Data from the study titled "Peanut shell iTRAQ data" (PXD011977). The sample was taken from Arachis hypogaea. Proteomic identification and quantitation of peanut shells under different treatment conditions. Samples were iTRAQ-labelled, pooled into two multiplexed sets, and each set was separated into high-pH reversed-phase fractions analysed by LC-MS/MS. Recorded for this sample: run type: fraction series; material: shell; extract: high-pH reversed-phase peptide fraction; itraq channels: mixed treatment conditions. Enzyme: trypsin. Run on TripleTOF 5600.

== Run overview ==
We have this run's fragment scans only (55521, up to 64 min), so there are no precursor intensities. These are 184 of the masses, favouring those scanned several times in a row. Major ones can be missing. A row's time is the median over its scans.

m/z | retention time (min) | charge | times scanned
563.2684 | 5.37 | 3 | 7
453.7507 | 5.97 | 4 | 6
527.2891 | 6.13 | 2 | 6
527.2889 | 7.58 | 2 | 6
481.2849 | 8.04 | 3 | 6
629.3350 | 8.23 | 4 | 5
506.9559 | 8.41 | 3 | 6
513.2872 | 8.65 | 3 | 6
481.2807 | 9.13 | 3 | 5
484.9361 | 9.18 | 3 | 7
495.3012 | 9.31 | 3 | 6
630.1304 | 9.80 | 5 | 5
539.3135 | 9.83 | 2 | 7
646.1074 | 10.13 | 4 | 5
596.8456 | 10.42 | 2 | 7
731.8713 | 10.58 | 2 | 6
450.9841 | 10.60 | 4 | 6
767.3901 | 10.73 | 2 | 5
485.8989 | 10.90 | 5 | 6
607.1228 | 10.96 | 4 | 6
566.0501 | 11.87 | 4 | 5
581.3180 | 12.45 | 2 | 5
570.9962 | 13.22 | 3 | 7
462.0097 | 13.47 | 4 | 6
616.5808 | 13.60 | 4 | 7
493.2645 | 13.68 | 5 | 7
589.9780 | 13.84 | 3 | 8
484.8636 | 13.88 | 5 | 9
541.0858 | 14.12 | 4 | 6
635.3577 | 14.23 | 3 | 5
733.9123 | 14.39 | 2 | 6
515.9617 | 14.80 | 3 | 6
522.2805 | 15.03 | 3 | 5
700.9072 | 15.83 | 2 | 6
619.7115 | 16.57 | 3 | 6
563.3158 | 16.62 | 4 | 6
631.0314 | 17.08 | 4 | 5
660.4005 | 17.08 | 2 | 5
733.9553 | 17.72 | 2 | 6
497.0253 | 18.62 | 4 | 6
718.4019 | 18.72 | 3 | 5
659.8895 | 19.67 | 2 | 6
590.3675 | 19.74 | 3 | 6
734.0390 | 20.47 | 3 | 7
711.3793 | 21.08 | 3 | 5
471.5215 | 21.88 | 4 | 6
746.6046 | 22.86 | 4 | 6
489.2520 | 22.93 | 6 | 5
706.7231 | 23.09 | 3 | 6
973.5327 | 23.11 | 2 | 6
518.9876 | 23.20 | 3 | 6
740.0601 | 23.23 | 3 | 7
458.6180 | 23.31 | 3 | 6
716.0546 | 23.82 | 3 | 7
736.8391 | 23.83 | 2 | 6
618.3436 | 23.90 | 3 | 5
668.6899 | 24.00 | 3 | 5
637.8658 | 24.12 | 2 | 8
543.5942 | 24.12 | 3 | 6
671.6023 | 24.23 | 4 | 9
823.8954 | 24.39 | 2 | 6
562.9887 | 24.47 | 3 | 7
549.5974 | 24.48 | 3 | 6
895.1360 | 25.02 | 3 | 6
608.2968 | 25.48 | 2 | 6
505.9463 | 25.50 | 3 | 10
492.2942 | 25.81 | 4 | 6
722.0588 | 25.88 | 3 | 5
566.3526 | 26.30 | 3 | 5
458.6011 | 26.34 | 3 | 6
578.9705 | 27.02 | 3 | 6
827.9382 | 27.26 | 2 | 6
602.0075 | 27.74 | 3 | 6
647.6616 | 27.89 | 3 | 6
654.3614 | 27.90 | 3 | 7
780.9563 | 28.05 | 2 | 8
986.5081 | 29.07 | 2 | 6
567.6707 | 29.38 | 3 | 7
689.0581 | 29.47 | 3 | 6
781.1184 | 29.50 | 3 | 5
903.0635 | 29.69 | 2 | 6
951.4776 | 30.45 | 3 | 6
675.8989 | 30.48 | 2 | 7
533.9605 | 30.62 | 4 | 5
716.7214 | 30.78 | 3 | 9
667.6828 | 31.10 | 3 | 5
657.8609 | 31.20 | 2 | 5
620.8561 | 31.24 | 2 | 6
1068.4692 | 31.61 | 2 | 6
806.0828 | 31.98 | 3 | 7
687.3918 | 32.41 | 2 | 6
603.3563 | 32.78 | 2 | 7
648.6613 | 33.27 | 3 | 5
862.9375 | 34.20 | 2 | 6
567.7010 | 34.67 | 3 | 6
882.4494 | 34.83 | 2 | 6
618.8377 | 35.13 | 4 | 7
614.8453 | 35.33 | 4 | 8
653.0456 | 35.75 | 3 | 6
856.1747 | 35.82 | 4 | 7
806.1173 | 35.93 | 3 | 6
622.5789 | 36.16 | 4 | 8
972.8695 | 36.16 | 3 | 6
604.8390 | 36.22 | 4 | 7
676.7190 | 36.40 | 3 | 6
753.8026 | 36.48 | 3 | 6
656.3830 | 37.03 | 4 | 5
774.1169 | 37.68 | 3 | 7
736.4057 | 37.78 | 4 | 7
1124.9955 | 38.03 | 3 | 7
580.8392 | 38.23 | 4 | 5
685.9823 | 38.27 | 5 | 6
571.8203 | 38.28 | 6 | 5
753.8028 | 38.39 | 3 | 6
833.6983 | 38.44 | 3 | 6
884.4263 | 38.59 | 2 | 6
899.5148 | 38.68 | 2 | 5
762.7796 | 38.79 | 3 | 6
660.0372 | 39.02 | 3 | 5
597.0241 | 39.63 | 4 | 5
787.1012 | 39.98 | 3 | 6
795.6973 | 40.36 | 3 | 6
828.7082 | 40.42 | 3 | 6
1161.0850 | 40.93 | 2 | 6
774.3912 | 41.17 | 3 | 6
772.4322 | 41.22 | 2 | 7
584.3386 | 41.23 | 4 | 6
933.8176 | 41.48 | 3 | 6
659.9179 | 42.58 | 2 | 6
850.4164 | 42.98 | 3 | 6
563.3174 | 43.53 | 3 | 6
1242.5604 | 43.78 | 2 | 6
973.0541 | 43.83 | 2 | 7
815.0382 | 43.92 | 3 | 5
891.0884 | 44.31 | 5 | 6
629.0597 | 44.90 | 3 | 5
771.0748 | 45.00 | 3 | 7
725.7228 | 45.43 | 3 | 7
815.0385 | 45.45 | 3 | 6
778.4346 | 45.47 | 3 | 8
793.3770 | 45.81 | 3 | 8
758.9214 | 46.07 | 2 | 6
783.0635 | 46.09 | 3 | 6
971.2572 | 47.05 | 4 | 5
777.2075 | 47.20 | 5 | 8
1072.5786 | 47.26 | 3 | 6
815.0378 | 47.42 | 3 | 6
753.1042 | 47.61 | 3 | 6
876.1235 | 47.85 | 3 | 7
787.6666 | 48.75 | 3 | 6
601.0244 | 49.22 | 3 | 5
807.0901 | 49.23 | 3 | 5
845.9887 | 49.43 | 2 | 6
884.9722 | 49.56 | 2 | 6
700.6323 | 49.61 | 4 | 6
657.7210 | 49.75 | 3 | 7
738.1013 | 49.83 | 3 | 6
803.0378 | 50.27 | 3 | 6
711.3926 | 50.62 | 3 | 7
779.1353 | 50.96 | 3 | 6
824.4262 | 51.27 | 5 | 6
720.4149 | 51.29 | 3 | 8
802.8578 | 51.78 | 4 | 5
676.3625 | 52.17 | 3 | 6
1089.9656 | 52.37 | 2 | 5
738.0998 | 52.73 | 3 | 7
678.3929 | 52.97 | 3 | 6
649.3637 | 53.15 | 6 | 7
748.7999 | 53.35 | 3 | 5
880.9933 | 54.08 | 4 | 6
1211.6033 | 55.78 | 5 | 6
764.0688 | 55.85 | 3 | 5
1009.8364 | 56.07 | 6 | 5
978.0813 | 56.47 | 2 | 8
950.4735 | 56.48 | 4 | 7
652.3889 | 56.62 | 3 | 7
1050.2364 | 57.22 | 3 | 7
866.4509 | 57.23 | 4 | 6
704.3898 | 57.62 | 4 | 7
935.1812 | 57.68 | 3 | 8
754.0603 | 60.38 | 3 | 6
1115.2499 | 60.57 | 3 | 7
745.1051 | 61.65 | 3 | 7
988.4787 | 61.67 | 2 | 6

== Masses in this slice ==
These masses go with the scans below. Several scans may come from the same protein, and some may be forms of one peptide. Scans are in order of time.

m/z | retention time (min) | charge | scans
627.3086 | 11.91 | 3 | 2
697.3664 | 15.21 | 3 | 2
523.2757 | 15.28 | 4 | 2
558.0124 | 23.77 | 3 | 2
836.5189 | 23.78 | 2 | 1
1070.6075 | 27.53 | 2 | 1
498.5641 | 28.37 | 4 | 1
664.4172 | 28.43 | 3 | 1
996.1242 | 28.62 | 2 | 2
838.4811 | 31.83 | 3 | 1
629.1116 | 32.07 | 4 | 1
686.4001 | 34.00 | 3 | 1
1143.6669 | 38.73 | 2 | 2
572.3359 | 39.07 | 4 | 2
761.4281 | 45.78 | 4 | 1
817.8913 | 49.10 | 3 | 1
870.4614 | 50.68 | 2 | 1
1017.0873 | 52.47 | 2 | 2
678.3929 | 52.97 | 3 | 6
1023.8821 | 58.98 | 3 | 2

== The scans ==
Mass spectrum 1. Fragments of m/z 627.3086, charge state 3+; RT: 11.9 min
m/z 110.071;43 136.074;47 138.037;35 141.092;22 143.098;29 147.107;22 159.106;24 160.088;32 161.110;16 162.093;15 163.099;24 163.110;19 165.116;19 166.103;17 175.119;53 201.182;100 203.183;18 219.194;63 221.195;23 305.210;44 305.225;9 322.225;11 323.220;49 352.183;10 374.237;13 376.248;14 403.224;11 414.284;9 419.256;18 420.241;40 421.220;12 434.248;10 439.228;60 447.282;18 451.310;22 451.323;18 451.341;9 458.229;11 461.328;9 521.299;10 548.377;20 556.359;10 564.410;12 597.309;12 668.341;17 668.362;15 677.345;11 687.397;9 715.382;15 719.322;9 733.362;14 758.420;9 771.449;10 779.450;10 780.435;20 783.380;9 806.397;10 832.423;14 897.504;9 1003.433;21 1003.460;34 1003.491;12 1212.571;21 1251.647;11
Peak identities: 175.119 y1 +R; 597.309 y5; 668.341 y6 +A; 783.380 y7 +D; 1003.460 y9 +GY; 420.241 b1 +(itraq8)-D; 439.228 b4++ +RWN(deam); 1212.571 b7 +GYD; 136.074 Imm-Y
First choice: (itraq8)-DRWN(deam)GYDASTYAR
Estimated probability: 0.30

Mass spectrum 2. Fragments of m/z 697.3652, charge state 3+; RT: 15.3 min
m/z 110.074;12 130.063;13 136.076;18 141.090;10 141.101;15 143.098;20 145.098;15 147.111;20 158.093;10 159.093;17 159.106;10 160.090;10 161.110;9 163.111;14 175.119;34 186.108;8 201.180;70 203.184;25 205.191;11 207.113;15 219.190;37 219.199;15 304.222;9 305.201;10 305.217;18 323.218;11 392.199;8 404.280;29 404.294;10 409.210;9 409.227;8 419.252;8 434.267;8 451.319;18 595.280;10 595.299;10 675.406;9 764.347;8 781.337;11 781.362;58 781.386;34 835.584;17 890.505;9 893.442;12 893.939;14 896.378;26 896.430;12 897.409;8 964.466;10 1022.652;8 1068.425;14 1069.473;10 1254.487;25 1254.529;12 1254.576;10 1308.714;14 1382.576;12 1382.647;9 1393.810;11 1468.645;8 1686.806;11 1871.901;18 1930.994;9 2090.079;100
Peak identities: 175.119 y1 +R; 409.227 y3 +SF; 595.280 y5 +GE; 781.362 y6 +W; 896.378 y7 +D; 1068.425 y9 +GD; 1254.487 y11 +GE; 1686.806 y12 +K(itraq8); 404.280 b1 +(itraq8)-V; 1022.652 b4 +K(itraq8)GE; 158.093 y1-NH3; 392.199 y3-NH3; 764.347 y6-NH3; 2090.079 prec; 159.093 Imm-W
First choice: (itraq8)-VK(itraq8)GEGDDWGESFR
Estimated probability: 0.99

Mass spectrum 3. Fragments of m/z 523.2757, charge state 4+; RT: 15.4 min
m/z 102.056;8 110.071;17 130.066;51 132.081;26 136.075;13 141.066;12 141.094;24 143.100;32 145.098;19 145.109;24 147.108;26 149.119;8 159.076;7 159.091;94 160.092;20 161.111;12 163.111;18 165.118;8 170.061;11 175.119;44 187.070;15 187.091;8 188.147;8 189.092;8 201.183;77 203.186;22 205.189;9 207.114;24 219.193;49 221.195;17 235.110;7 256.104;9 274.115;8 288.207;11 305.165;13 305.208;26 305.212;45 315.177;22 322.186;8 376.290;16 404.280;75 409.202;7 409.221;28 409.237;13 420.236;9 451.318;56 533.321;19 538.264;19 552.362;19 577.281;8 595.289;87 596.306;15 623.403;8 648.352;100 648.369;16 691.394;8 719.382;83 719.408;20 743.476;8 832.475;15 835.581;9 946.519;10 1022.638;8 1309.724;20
The same neutral mass as scan 2, at another charge and at about the same time. Recurring here: that scan's b1, b4, y1, y3 and y5.
Peak identities: 175.119 y1 +R; 322.186 y2 +F; 409.221 y3 +S; 538.264 y4 +E; 595.289 y5 +G; 404.280 b1 +(itraq8)-V; 1022.638 b4 +K(itraq8)GE; 1309.724 b7 +GDD; 305.165 y2-NH3; 577.281 y5-H2O; 376.290 a1; 102.056 Imm-E; 159.091 Imm-W; 305.212 whole tag; 160.092 Imm-W isotope
First choice: (itraq8)-VK(itraq8)GEGDDWGESFR
Estimated probability: 0.99
Probable second peptide in the scan: (itraq8)-VEDALNATK(itraq8) [z=3] - 451.318 y1; 533.321 b2; 623.403 y3; 648.352 b3; 832.475 b5; 946.519 b6

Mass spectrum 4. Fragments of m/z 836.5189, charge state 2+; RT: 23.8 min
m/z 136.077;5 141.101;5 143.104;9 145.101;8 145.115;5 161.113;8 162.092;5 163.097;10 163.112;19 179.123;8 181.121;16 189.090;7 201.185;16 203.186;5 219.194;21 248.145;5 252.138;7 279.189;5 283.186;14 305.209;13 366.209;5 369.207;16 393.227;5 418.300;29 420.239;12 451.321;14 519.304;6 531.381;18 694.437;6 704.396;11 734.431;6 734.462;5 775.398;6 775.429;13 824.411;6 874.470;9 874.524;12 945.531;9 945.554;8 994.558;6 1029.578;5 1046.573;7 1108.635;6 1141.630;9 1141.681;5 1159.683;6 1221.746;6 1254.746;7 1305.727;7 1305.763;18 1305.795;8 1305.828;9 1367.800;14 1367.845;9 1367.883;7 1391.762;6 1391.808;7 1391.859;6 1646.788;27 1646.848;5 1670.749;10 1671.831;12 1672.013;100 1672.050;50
Peak identities: 451.321 y1 +K(itraq8); 1141.630 y7; 1254.746 y8 +L; 418.300 b1 +(itraq8)-L; 531.381 b2 +L; 694.437 b3 +Y; 1108.635 b7; 874.524 y5-NH3; 136.077 Imm-Y
First choice: (itraq8)-LLYSNVNLK(itraq8)
Estimated probability: 0.90

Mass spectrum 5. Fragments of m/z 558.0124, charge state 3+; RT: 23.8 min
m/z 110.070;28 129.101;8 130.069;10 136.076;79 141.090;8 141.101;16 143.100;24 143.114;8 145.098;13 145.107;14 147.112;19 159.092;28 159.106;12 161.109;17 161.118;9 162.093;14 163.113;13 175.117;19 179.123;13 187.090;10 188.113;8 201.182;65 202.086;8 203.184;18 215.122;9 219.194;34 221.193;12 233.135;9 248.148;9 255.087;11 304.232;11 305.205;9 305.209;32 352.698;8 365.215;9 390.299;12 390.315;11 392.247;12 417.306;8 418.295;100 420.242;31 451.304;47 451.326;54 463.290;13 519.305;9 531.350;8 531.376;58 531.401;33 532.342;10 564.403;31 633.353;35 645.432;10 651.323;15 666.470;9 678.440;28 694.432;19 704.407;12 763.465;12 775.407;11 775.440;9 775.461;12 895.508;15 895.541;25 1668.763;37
Same neutral mass as scan 4, at another charge and at about the same time. Shared peaks include that scan's b1, b2, b3 and y1.
Peak identities: 451.326 y1 +K(itraq8); 564.403 y2 +L; 678.440 y3 +N; 418.295 b1 +(itraq8)-L; 531.376 b2 +L; 694.432 b3 +Y; 895.508 b5 +SN; 763.465 b4-H2O; 390.299 a1; 136.076 Imm-Y; 305.209 whole tag
First choice: (itraq8)-LLYSNVNLK(itraq8)
Estimated probability: 0.99

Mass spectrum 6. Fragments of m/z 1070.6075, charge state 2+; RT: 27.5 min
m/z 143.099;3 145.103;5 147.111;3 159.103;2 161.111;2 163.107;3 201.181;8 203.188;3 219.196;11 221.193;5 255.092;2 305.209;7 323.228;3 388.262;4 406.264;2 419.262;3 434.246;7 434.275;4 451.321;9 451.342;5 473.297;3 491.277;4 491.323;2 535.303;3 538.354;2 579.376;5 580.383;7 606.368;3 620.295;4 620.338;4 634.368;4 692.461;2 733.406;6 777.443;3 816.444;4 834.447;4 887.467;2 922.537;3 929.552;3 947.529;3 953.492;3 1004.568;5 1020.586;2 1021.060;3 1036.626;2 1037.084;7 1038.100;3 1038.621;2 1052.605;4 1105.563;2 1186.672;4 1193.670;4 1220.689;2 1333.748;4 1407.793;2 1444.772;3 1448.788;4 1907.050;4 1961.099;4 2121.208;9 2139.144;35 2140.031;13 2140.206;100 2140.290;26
Peak identities: 451.321 y1 +K(itraq8); 579.376 y2 +Q; 692.461 y3 +I; 1193.670 y8; 1407.793 y10 +TI; 491.277 b2 +(itraq8)-EG; 733.406 b4 +EL; 834.447 b5 +T; 947.529 b6 +I; 1004.568 b7 +G; 816.444 b5-H2O; 406.264 a1; 2140.206 prec
First choice: (itraq8)-EGELTIGTIDDIQK(itraq8)
Estimated probability: 0.90

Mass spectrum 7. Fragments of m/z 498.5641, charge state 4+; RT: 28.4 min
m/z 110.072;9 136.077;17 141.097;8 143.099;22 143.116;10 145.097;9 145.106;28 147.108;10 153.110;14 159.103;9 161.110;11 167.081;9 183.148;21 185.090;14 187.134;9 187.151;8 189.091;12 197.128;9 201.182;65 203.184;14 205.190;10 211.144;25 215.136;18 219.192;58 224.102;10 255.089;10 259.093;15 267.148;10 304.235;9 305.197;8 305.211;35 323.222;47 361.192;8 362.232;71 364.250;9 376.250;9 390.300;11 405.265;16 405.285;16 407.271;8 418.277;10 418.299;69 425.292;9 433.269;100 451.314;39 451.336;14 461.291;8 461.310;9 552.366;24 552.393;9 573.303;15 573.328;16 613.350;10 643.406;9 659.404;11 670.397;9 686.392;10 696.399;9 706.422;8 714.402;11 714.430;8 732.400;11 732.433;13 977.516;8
Peak identities: 451.314 y1 +K(itraq8); 552.366 y2 +T; 418.277 y5++ +IAV; 362.232 b1 +(itraq8)-G; 433.269 b2 +A; 732.433 b5 +PTT; 613.350 b4-H2O; 714.402 b5-H2O; 305.211 whole tag
First choice: (itraq8)-GAPTTPLITIAVTK(itraq8)
Estimated probability: 0.90

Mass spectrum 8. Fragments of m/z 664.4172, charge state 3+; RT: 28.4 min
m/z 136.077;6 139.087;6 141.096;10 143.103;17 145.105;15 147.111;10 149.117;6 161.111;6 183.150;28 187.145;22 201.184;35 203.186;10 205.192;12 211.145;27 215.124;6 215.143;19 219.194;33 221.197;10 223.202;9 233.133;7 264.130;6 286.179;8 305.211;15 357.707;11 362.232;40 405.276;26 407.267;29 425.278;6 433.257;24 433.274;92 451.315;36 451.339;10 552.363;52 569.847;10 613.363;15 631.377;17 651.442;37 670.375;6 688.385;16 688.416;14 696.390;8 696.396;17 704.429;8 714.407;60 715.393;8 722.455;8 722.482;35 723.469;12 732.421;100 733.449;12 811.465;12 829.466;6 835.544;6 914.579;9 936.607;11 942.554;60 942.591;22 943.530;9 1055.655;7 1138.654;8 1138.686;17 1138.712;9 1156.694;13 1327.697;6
The same neutral mass as scan 7, at another charge and at about the same time. Recurring here: that scan's b1, b2, b5, y1 and y2.
Peak identities: 451.315 y1 +K(itraq8); 552.363 y2 +T; 651.442 y3 +V; 722.482 y4 +A; 835.544 y5 +I; 936.607 y6 +T; 362.232 b1 +(itraq8)-G; 433.274 b2 +A; 631.377 b4 +PT; 732.421 b5 +T; 829.466 b6 +P; 942.554 b7 +L; 1055.655 b8 +I; 1156.694 b9 +T; 722.455 y11-H2O++; 613.363 b4-H2O; 714.407 b5-H2O; 811.465 b6-H2O; 1138.686 b9-H2O; 405.276 a2; 704.429 a5; 183.150 internal PL-CO; 211.145 internal PL; 286.179 internal TIA; 425.278 internal TPLI; 305.211 whole tag
First choice: (itraq8)-GAPTTPLITIAVTK(itraq8)
Estimated probability: 0.99

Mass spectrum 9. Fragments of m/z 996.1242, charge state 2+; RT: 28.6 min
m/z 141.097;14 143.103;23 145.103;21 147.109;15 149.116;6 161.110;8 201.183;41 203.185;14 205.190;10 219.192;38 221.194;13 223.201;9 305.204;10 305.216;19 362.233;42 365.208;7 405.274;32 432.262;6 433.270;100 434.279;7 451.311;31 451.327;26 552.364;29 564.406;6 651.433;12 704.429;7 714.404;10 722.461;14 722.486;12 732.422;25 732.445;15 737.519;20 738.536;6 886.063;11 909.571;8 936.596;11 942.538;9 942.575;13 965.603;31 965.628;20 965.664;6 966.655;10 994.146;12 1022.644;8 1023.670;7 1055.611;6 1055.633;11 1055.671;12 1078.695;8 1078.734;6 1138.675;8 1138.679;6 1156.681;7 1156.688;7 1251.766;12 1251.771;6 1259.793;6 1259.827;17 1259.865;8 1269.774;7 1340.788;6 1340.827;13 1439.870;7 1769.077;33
The same neutral mass as scan 8, at another charge and at about the same time. Shared peaks include scan 8's b5, b7, b8, b9, y1, y2, y3 and y6.
Peak identities: 451.311 y1 +K(itraq8); 552.364 y2 +T; 651.433 y3 +V; 722.461 y4 +A; 936.596 y6 +TI; 1259.827 y9 +PLI; 362.233 b1 +(itraq8)-G; 433.270 b2 +A; 732.422 b5 +PTT; 942.575 b7 +PL; 1055.633 b8 +I; 1156.688 b9 +T; 1269.774 b10 +I; 1340.827 b11 +A; 1439.870 b12 +V; 714.404 b5-H2O; 1138.679 b9-H2O; 1251.766 b10-H2O; 405.274 a2
First choice: (itraq8)-GAPTTPLITIAVTK(itraq8)
Estimated probability: 0.99

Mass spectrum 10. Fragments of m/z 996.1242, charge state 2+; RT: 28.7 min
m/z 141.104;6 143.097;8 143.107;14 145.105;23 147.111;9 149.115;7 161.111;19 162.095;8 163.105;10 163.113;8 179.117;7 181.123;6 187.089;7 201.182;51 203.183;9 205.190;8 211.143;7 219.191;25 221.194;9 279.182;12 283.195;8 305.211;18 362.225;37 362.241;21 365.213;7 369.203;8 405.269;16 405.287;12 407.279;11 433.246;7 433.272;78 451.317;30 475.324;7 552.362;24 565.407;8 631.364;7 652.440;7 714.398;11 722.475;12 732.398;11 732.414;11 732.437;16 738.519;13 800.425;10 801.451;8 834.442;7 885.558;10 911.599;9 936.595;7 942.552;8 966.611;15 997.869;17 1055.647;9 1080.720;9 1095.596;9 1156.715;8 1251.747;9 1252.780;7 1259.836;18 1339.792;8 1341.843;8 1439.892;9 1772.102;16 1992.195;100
Same precursor as scan 9 and at about the same time. The peaks in common include that scan's b5, b8, b12, y1, y2, y4, y6 and y9.
Peak identities: 451.317 y1 +K(itraq8); 552.362 y2 +T; 722.475 y4 +AV; 936.595 y6 +TI; 1259.836 y9 +PLI; 362.241 b1 +(itraq8)-G; 433.272 b2 +A; 631.364 b4 +PT; 732.414 b5 +T; 942.552 b7 +PL; 1055.647 b8 +I; 1439.892 b12; 714.398 b5-H2O; 1251.747 b10-H2O; 405.269 a2; 305.211 whole tag
First choice: (itraq8)-GAPTTPLITIAVTK(itraq8)
Estimated probability: 0.99

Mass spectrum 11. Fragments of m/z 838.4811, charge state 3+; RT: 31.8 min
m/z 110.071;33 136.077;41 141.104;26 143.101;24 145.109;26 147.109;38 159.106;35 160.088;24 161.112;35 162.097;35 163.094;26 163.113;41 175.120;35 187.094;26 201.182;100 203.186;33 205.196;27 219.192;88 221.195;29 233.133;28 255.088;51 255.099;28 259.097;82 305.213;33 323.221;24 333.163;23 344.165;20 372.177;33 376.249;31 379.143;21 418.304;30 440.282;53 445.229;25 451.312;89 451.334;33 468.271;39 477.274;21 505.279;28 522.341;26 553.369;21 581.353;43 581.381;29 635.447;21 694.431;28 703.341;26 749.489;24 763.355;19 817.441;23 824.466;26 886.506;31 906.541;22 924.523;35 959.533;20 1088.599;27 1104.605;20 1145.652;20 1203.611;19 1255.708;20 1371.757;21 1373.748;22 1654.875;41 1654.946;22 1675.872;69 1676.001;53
Peak identities: 451.312 y1 +K(itraq8); 522.341 y2 +A; 635.447 y3 +L; 749.489 y4 +N; 1145.652 y8; 468.271 b1 +(itraq8)-Y; 581.353 b2 +L; 694.431 b3 +L; 924.523 b5 +ET; 1255.708 b8 +PYA; 906.541 b5-H2O; 440.282 a1; 553.369 a2; 110.071 Imm-H; 136.077 Imm-Y
First choice: (itraq8)-YLLETPYALTGTHNLAK(itraq8)
Estimated probability: 0.99

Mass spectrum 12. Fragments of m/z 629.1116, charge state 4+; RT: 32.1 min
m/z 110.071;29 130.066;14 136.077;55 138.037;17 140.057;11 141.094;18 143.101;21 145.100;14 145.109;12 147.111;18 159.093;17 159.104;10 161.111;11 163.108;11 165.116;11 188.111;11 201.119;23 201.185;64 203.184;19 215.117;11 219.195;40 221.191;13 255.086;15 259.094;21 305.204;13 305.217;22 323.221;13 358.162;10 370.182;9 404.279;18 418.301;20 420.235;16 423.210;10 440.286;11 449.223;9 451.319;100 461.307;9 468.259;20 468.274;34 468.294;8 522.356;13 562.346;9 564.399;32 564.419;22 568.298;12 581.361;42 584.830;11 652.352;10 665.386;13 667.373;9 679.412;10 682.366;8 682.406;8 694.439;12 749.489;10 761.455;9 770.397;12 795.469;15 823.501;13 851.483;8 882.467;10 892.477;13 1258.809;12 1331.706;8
The same neutral mass as scan 11, at another charge and at about the same time. The peaks in common include that scan's b1, b2, b3, y1 and y4.
Peak identities: 451.319 y1 +K(itraq8); 522.356 y2 +A; 749.489 y4 +NL; 665.386 y10++; 468.274 b1 +(itraq8)-Y; 581.361 b2 +L; 694.439 b3 +L; 823.501 b4 +E; 440.286 a1; 110.071 Imm-H; 136.077 Imm-Y
First choice: (itraq8)-YLLETPYALTGTHNLAK(itraq8)
Estimated probability: 0.99

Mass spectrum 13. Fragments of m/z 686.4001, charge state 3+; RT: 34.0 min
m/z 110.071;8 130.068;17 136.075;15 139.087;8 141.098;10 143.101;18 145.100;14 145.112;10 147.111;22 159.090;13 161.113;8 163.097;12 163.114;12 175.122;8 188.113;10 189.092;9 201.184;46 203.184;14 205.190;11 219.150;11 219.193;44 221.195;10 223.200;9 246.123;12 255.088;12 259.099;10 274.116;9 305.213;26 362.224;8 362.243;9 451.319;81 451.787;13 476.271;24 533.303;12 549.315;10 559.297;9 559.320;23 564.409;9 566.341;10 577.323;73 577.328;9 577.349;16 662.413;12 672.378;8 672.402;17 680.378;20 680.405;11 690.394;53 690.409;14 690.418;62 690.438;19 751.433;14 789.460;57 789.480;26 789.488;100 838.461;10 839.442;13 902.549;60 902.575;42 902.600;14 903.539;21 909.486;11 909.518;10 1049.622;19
Peak identities: 451.319 y1 +K(itraq8); 566.341 y2 +D; 680.378 y3 +N; 751.433 y4 +A; 838.461 y5 +S; 909.486 y6 +A; 476.271 b2 +(itraq8)-GN; 577.323 b3 +T; 690.409 b4 +L; 789.480 b5 +V; 902.549 b6 +L; 1049.622 b7 +F; 549.315 y2-NH3; 559.320 b3-H2O; 672.402 b4-H2O; 662.413 a4; 680.405 prec-H2O+++; 305.213 whole tag
First choice: (itraq8)-GNTLVLFVASANDK(itraq8)
Estimated probability: 0.99

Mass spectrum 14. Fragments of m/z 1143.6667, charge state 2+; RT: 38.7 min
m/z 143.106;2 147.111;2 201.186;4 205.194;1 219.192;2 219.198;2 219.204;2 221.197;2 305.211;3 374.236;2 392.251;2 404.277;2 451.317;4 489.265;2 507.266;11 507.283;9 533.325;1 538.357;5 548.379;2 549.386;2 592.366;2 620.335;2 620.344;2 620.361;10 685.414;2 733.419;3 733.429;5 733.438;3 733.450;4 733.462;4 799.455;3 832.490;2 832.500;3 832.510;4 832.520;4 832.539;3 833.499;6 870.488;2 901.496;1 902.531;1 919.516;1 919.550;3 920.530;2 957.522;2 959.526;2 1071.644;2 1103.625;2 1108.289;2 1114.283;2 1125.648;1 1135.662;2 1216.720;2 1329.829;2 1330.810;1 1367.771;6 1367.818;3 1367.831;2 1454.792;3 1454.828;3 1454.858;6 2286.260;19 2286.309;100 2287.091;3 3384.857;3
Peak identities: 451.317 y1 +K(itraq8); 538.357 y2 +S; 685.414 y3 +F; 799.455 y4 +N; 870.488 y5 +A; 957.522 y6 +S; 1367.771 y10; 1454.828 y11 +S; 392.251 b1 +(itraq8)-S; 507.266 b2 +D; 620.361 b3 +I; 733.438 b4 +I; 832.510 b5 +V; 919.550 b6 +S; 1103.625 b8 +PS; 1216.720 b9 +I; 489.265 b2-H2O; 592.366 a3; 2286.309 prec; 305.211 whole tag
First choice: (itraq8)-SDIIVSPSILSANFSK(itraq8)
Estimated probability: 0.99

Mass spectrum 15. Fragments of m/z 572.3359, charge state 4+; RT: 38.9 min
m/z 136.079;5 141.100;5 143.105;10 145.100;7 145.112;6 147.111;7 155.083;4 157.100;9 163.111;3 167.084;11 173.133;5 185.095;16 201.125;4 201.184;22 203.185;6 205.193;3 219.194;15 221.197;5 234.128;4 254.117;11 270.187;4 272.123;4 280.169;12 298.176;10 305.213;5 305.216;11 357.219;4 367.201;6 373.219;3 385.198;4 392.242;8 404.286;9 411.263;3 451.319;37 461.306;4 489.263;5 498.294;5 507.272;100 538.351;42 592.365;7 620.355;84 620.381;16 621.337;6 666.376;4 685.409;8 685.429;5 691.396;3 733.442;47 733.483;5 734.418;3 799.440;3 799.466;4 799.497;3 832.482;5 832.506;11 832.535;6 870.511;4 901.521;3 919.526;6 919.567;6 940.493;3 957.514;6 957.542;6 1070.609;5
Same neutral mass as scan 14, at another charge and at about the same time. Recurring here: that scan's b3, b4, b5, y1, y2, y3, y4 and y6.
Peak identities: 451.319 y1 +K(itraq8); 538.351 y2 +S; 685.409 y3 +F; 799.466 y4 +N; 870.511 y5 +A; 957.542 y6 +S; 1070.609 y7 +L; 392.242 b1 +(itraq8)-S; 507.272 b2 +D; 620.355 b3 +I; 733.442 b4 +I; 832.506 b5 +V; 919.526 b6 +S; 940.493 y6-NH3; 489.263 b2-H2O; 901.521 b6-H2O; 592.365 a3; 201.125 internal SI; 272.123 internal SPS; 298.176 internal PSI; 411.263 internal PSIL; 498.294 internal PSILS; 305.213 whole tag
First choice: (itraq8)-SDIIVSPSILSANFSK(itraq8)
Estimated probability: 0.99

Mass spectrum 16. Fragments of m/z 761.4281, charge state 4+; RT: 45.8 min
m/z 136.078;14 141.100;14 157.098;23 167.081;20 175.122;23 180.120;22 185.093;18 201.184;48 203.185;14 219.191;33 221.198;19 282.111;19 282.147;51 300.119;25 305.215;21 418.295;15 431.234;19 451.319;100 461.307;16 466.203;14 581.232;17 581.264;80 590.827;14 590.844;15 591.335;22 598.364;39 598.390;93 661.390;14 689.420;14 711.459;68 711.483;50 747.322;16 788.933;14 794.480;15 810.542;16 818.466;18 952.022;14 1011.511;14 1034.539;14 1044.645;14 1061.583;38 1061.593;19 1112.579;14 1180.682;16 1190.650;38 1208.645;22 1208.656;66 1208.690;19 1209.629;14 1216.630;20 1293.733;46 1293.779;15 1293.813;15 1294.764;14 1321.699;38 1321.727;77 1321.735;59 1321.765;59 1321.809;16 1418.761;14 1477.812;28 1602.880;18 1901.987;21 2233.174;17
Peak identities: 451.319 y1 +K(itraq8); 598.390 y2 +F; 711.459 y3 +L; 810.542 y4 +V; 1044.645 y6 +SF; 461.307 b1 +(itraq8)-R; 689.420 b3 +EV; 818.466 b4 +E; 1061.593 b7 +VGS; 1208.656 b8 +F; 1321.735 b9 +L; 1602.880 b12 +PPS; 1901.987 b15 +PSD; 2233.174 b18 +PSF; 1190.650 b8-H2O; 1034.539 b17-H2O++; 282.111 internal PSD-H2O; 282.147 internal PPS; 300.119 internal PSD; 305.215 whole tag
First choice: (itraq8)-REVEVGSFLPPSPSDPSFVLFK(itraq8)
Estimated probability: 0.99

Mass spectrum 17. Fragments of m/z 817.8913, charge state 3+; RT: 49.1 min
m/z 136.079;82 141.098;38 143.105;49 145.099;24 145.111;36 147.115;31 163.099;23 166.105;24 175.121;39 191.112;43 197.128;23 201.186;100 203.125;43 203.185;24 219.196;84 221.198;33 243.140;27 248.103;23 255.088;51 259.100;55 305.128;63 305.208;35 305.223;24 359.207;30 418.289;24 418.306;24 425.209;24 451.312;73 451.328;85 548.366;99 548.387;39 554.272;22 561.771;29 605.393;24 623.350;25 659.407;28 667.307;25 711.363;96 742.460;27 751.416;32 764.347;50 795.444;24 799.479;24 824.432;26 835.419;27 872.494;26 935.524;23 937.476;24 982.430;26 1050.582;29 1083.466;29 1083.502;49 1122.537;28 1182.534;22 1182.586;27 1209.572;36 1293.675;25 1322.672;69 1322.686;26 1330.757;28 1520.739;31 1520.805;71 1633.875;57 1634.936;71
Peak identities: none
First choice: no reliable match

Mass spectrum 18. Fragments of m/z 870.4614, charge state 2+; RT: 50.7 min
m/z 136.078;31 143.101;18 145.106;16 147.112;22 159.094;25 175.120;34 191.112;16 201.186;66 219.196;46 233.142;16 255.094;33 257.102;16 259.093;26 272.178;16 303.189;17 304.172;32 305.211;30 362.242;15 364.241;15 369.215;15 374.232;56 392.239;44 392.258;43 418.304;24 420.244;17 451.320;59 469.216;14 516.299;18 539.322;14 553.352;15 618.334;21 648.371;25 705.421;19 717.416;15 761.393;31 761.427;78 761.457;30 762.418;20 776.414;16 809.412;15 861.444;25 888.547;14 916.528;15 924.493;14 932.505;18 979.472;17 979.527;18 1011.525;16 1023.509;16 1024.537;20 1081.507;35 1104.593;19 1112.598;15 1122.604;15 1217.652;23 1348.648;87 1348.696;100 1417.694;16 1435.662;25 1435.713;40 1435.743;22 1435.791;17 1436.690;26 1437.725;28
Peak identities: 175.120 y1 +R; 761.427 y6; 1023.509 y8 +FD; 1348.696 y11 +PEV; 392.239 b1 +(itraq8)-S; 618.334 b3 +PE; 717.416 b4 +V; 861.444 prec-H2O++; 159.094 Imm-W
First choice: (itraq8)-SPEVFDWMVGIR
Estimated probability: 0.90

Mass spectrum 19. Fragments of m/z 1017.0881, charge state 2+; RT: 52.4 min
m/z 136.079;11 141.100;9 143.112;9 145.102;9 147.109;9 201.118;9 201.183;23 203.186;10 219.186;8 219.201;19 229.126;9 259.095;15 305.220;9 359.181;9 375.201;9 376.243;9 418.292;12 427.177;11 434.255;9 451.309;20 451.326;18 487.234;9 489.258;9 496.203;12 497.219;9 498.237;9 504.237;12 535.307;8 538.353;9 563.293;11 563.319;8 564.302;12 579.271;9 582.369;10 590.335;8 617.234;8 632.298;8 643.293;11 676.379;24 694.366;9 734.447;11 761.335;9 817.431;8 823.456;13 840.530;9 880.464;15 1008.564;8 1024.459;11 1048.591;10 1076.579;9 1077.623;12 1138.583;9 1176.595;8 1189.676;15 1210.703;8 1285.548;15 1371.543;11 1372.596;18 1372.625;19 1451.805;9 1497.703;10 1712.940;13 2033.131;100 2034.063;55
Peak identities: 451.326 y1 +K(itraq8); 582.369 y2 +M; 1210.703 y8; 434.255 b1 +(itraq8)-E; 563.293 b2 +E; 676.379 b3 +L; 823.456 b4 +F; 880.464 b5 +G; 1076.579 b7 +PV; 1189.676 b8 +L; 1451.805 b10 +YV; 535.307 a2; 1048.591 a7; 1008.564 prec-NH3++
First choice: (itraq8)-EELFGPVLYVMK(itraq8)
Estimated probability: 0.99

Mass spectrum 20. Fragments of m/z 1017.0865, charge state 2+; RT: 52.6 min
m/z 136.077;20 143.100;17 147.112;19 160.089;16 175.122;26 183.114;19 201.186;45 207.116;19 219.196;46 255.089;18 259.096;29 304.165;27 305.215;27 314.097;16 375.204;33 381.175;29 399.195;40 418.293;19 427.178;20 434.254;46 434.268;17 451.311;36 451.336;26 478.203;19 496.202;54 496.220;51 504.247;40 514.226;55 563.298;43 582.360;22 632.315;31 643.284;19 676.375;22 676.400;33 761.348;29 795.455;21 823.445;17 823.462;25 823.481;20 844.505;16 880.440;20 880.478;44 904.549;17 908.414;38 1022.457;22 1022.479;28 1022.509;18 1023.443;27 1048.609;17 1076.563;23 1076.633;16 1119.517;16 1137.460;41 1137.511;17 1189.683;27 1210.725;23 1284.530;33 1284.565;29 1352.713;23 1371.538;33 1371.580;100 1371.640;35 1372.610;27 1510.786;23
The same precursor as scan 19 and at about the same time. Recurring here: scan 19's b1, b2, b3, b4, b5, b8, y2 and y8.
Peak identities: 451.311 y1 +K(itraq8); 582.360 y2 +M; 844.505 y4 +YV; 1210.725 y8; 434.254 b1 +(itraq8)-E; 563.298 b2 +E; 676.375 b3 +L; 823.445 b4 +F; 880.478 b5 +G; 1189.683 b8 +PVL; 795.455 a4; 136.077 Imm-Y; 305.215 whole tag
First choice: (itraq8)-EELFGPVLYVMK(itraq8)
Estimated probability: 0.99

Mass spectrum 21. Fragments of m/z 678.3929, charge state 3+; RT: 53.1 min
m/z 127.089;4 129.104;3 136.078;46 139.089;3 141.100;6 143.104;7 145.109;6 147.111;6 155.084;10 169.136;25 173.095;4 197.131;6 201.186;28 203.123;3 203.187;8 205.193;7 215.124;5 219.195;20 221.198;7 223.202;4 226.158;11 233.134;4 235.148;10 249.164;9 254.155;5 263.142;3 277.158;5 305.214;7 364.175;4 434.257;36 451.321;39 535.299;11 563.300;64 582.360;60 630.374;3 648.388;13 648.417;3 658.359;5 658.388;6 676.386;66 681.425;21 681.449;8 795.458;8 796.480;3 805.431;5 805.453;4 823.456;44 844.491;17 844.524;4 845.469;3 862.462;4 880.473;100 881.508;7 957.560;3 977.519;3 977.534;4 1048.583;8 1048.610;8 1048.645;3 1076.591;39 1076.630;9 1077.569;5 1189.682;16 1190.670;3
Same neutral mass as scan 20, at another charge. Recurring here: that scan's b2, b3, b4, b5, b8, y1, y2 and y4.
Peak identities: 451.321 y1 +K(itraq8); 582.360 y2 +M; 681.425 y3 +V; 844.491 y4 +Y; 957.560 y5 +L; 434.257 b1 +(itraq8)-E; 563.300 b2 +E; 676.386 b3 +L; 823.456 b4 +F; 880.473 b5 +G; 977.519 b6 +P; 1076.591 b7 +V; 1189.682 b8 +L; 658.359 b3-H2O; 805.431 b4-H2O; 862.462 b5-H2O; 535.299 a2; 648.388 a3; 795.458 a4; 169.136 internal PV-CO; 197.131 internal PV; 277.158 internal LY; 136.078 Imm-Y; 305.214 whole tag
First choice: (itraq8)-EELFGPVLYVMK(itraq8)
Estimated probability: 0.99

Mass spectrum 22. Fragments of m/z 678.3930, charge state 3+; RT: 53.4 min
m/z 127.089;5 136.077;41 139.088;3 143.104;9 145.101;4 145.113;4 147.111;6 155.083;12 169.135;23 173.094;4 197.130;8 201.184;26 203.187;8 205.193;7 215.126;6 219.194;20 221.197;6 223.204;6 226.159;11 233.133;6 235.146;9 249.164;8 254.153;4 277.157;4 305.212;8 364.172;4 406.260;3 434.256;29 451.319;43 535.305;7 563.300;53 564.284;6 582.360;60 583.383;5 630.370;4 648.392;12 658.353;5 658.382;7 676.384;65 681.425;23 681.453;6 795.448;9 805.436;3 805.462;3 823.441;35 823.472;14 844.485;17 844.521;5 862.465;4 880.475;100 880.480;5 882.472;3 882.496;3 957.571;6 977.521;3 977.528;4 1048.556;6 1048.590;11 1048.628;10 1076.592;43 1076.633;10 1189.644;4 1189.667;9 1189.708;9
Same precursor as scan 21 and at about the same time. The peaks in common include that scan's b6, b7, b8, y1, y2, y3, y4 and y5.
Peak identities: 451.319 y1 +K(itraq8); 226.159 y1++; 582.360 y2 +M; 681.425 y3 +V; 844.485 y4 +Y; 957.571 y5 +L; 434.256 b1 +(itraq8)-E; 563.300 b2 +E; 676.384 b3 +L; 823.441 b4 +F; 880.475 b5 +G; 977.528 b6 +P; 1076.592 b7 +V; 1189.667 b8 +L; 658.382 b3-H2O; 805.436 b4-H2O; 862.465 b5-H2O; 406.260 a1; 535.305 a2; 648.392 a3; 155.083 internal GP; 169.135 internal PV-CO; 197.130 internal PV; 277.157 internal LY; 136.077 Imm-Y; 305.212 whole tag
First choice: (itraq8)-EELFGPVLYVMK(itraq8)
Estimated probability: 0.99

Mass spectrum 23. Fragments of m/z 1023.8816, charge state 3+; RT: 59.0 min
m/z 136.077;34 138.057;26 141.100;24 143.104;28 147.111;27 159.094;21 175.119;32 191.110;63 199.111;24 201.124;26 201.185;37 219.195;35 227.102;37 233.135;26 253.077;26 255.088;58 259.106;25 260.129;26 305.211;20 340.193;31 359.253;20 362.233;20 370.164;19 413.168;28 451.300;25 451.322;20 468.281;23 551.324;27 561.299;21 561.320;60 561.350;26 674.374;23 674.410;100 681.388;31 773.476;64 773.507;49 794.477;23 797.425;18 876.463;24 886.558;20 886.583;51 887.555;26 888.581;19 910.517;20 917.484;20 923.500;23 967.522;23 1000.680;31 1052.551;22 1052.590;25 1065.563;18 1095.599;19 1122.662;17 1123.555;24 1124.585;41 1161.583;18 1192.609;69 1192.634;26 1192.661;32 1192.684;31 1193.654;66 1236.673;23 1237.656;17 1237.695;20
Peak identities: none
First choice: not identified

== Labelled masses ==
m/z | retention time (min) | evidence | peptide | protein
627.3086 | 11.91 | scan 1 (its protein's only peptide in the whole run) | (itraq8)-DRWN(deam)GYDASTYAR (only a guess) | Pre-mRNA-splicing factor SLU7 (A0A444YYN1), if the peptide is right (rests on one peptide)
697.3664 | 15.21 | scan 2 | (itraq8)-VK(itraq8)GEGDDWGESFR | Probable glucan 1,3-alpha-glucosidase (A0A445C184)
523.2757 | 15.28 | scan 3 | (itraq8)-VK(itraq8)GEGDDWGESFR | Probable glucan 1,3-alpha-glucosidase (A0A445C184)
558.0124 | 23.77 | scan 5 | (itraq8)-LLYSNVNLK(itraq8) | DNA damage-binding protein 1 (A0A445DUK9)
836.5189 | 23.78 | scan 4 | (itraq8)-LLYSNVNLK(itraq8) | DNA damage-binding protein 1 (A0A445DUK9)
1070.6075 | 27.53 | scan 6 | (itraq8)-EGELTIGTIDDIQK(itraq8) | DNA damage-binding protein 1 (A0A445DUK9)
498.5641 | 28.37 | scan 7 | (itraq8)-GAPTTPLITIAVTK(itraq8) | Aldehyde dehydrogenase family 7 member A1 (A0A445A1D6)
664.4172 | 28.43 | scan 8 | (itraq8)-GAPTTPLITIAVTK(itraq8) | Aldehyde dehydrogenase family 7 member A1 (A0A445A1D6)
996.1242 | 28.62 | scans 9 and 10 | (itraq8)-GAPTTPLITIAVTK(itraq8) | Aldehyde dehydrogenase family 7 member A1 (A0A445A1D6)
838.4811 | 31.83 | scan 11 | (itraq8)-YLLETPYALTGTHNLAK(itraq8) | PsbP C-terminal domain-containing protein (A0A445B2D4)
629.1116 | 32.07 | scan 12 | (itraq8)-YLLETPYALTGTHNLAK(itraq8) | PsbP C-terminal domain-containing protein (A0A445B2D4)
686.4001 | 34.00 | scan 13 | (itraq8)-GNTLVLFVASANDK(itraq8) | PsbP C-terminal domain-containing protein (A0A445B2D4)
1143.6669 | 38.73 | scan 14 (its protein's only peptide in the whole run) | (itraq8)-SDIIVSPSILSANFSK(itraq8) | ribulose-phosphate 3-epimerase (A0A445EJH9) (rests on one peptide)
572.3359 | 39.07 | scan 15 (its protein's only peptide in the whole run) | (itraq8)-SDIIVSPSILSANFSK(itraq8) | ribulose-phosphate 3-epimerase (A0A445EJH9) (rests on one peptide)
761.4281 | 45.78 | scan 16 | (itraq8)-REVEVGSFLPPSPSDPSFVLFK(itraq8) | PsbP C-terminal domain-containing protein (A0A445B2D4)
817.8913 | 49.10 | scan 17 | not assigned | -
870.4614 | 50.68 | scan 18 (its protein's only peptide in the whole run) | (itraq8)-SPEVFDWMVGIR | Peptidase M20 dimerisation domain-containing protein (A0A444XCW8) (rests on one peptide)
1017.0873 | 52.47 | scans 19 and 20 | (itraq8)-EELFGPVLYVMK(itraq8) | Aldehyde dehydrogenase family 7 member A1 (A0A445A1D6)
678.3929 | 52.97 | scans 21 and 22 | (itraq8)-EELFGPVLYVMK(itraq8) | Aldehyde dehydrogenase family 7 member A1 (A0A445A1D6)
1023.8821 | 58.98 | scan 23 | not assigned | -

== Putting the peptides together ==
- Scans 4, 5 and 6: 2 peptides of DNA damage-binding protein 1 (Ahy_A03g012983, A0A445DUK9). These scans cover residues 660-668 and 690-703 of its 1088 residues.
- Scans 7, 8, 9, 10, 19, 20, 21 and 22: 2 peptides of Aldehyde dehydrogenase family 7 member A1 (Ahy_B03g065343, A0A445A1D6). These scans cover residues 189-202 and 403-414 of its 516 residues.
- Scans 11, 12, 13 and 16: 3 peptides of PsbP C-terminal domain-containing protein (Ahy_A10g047382, A0A445B2D4). These scans cover residues 62-83, 204-220 and 225-238 of its 256 residues.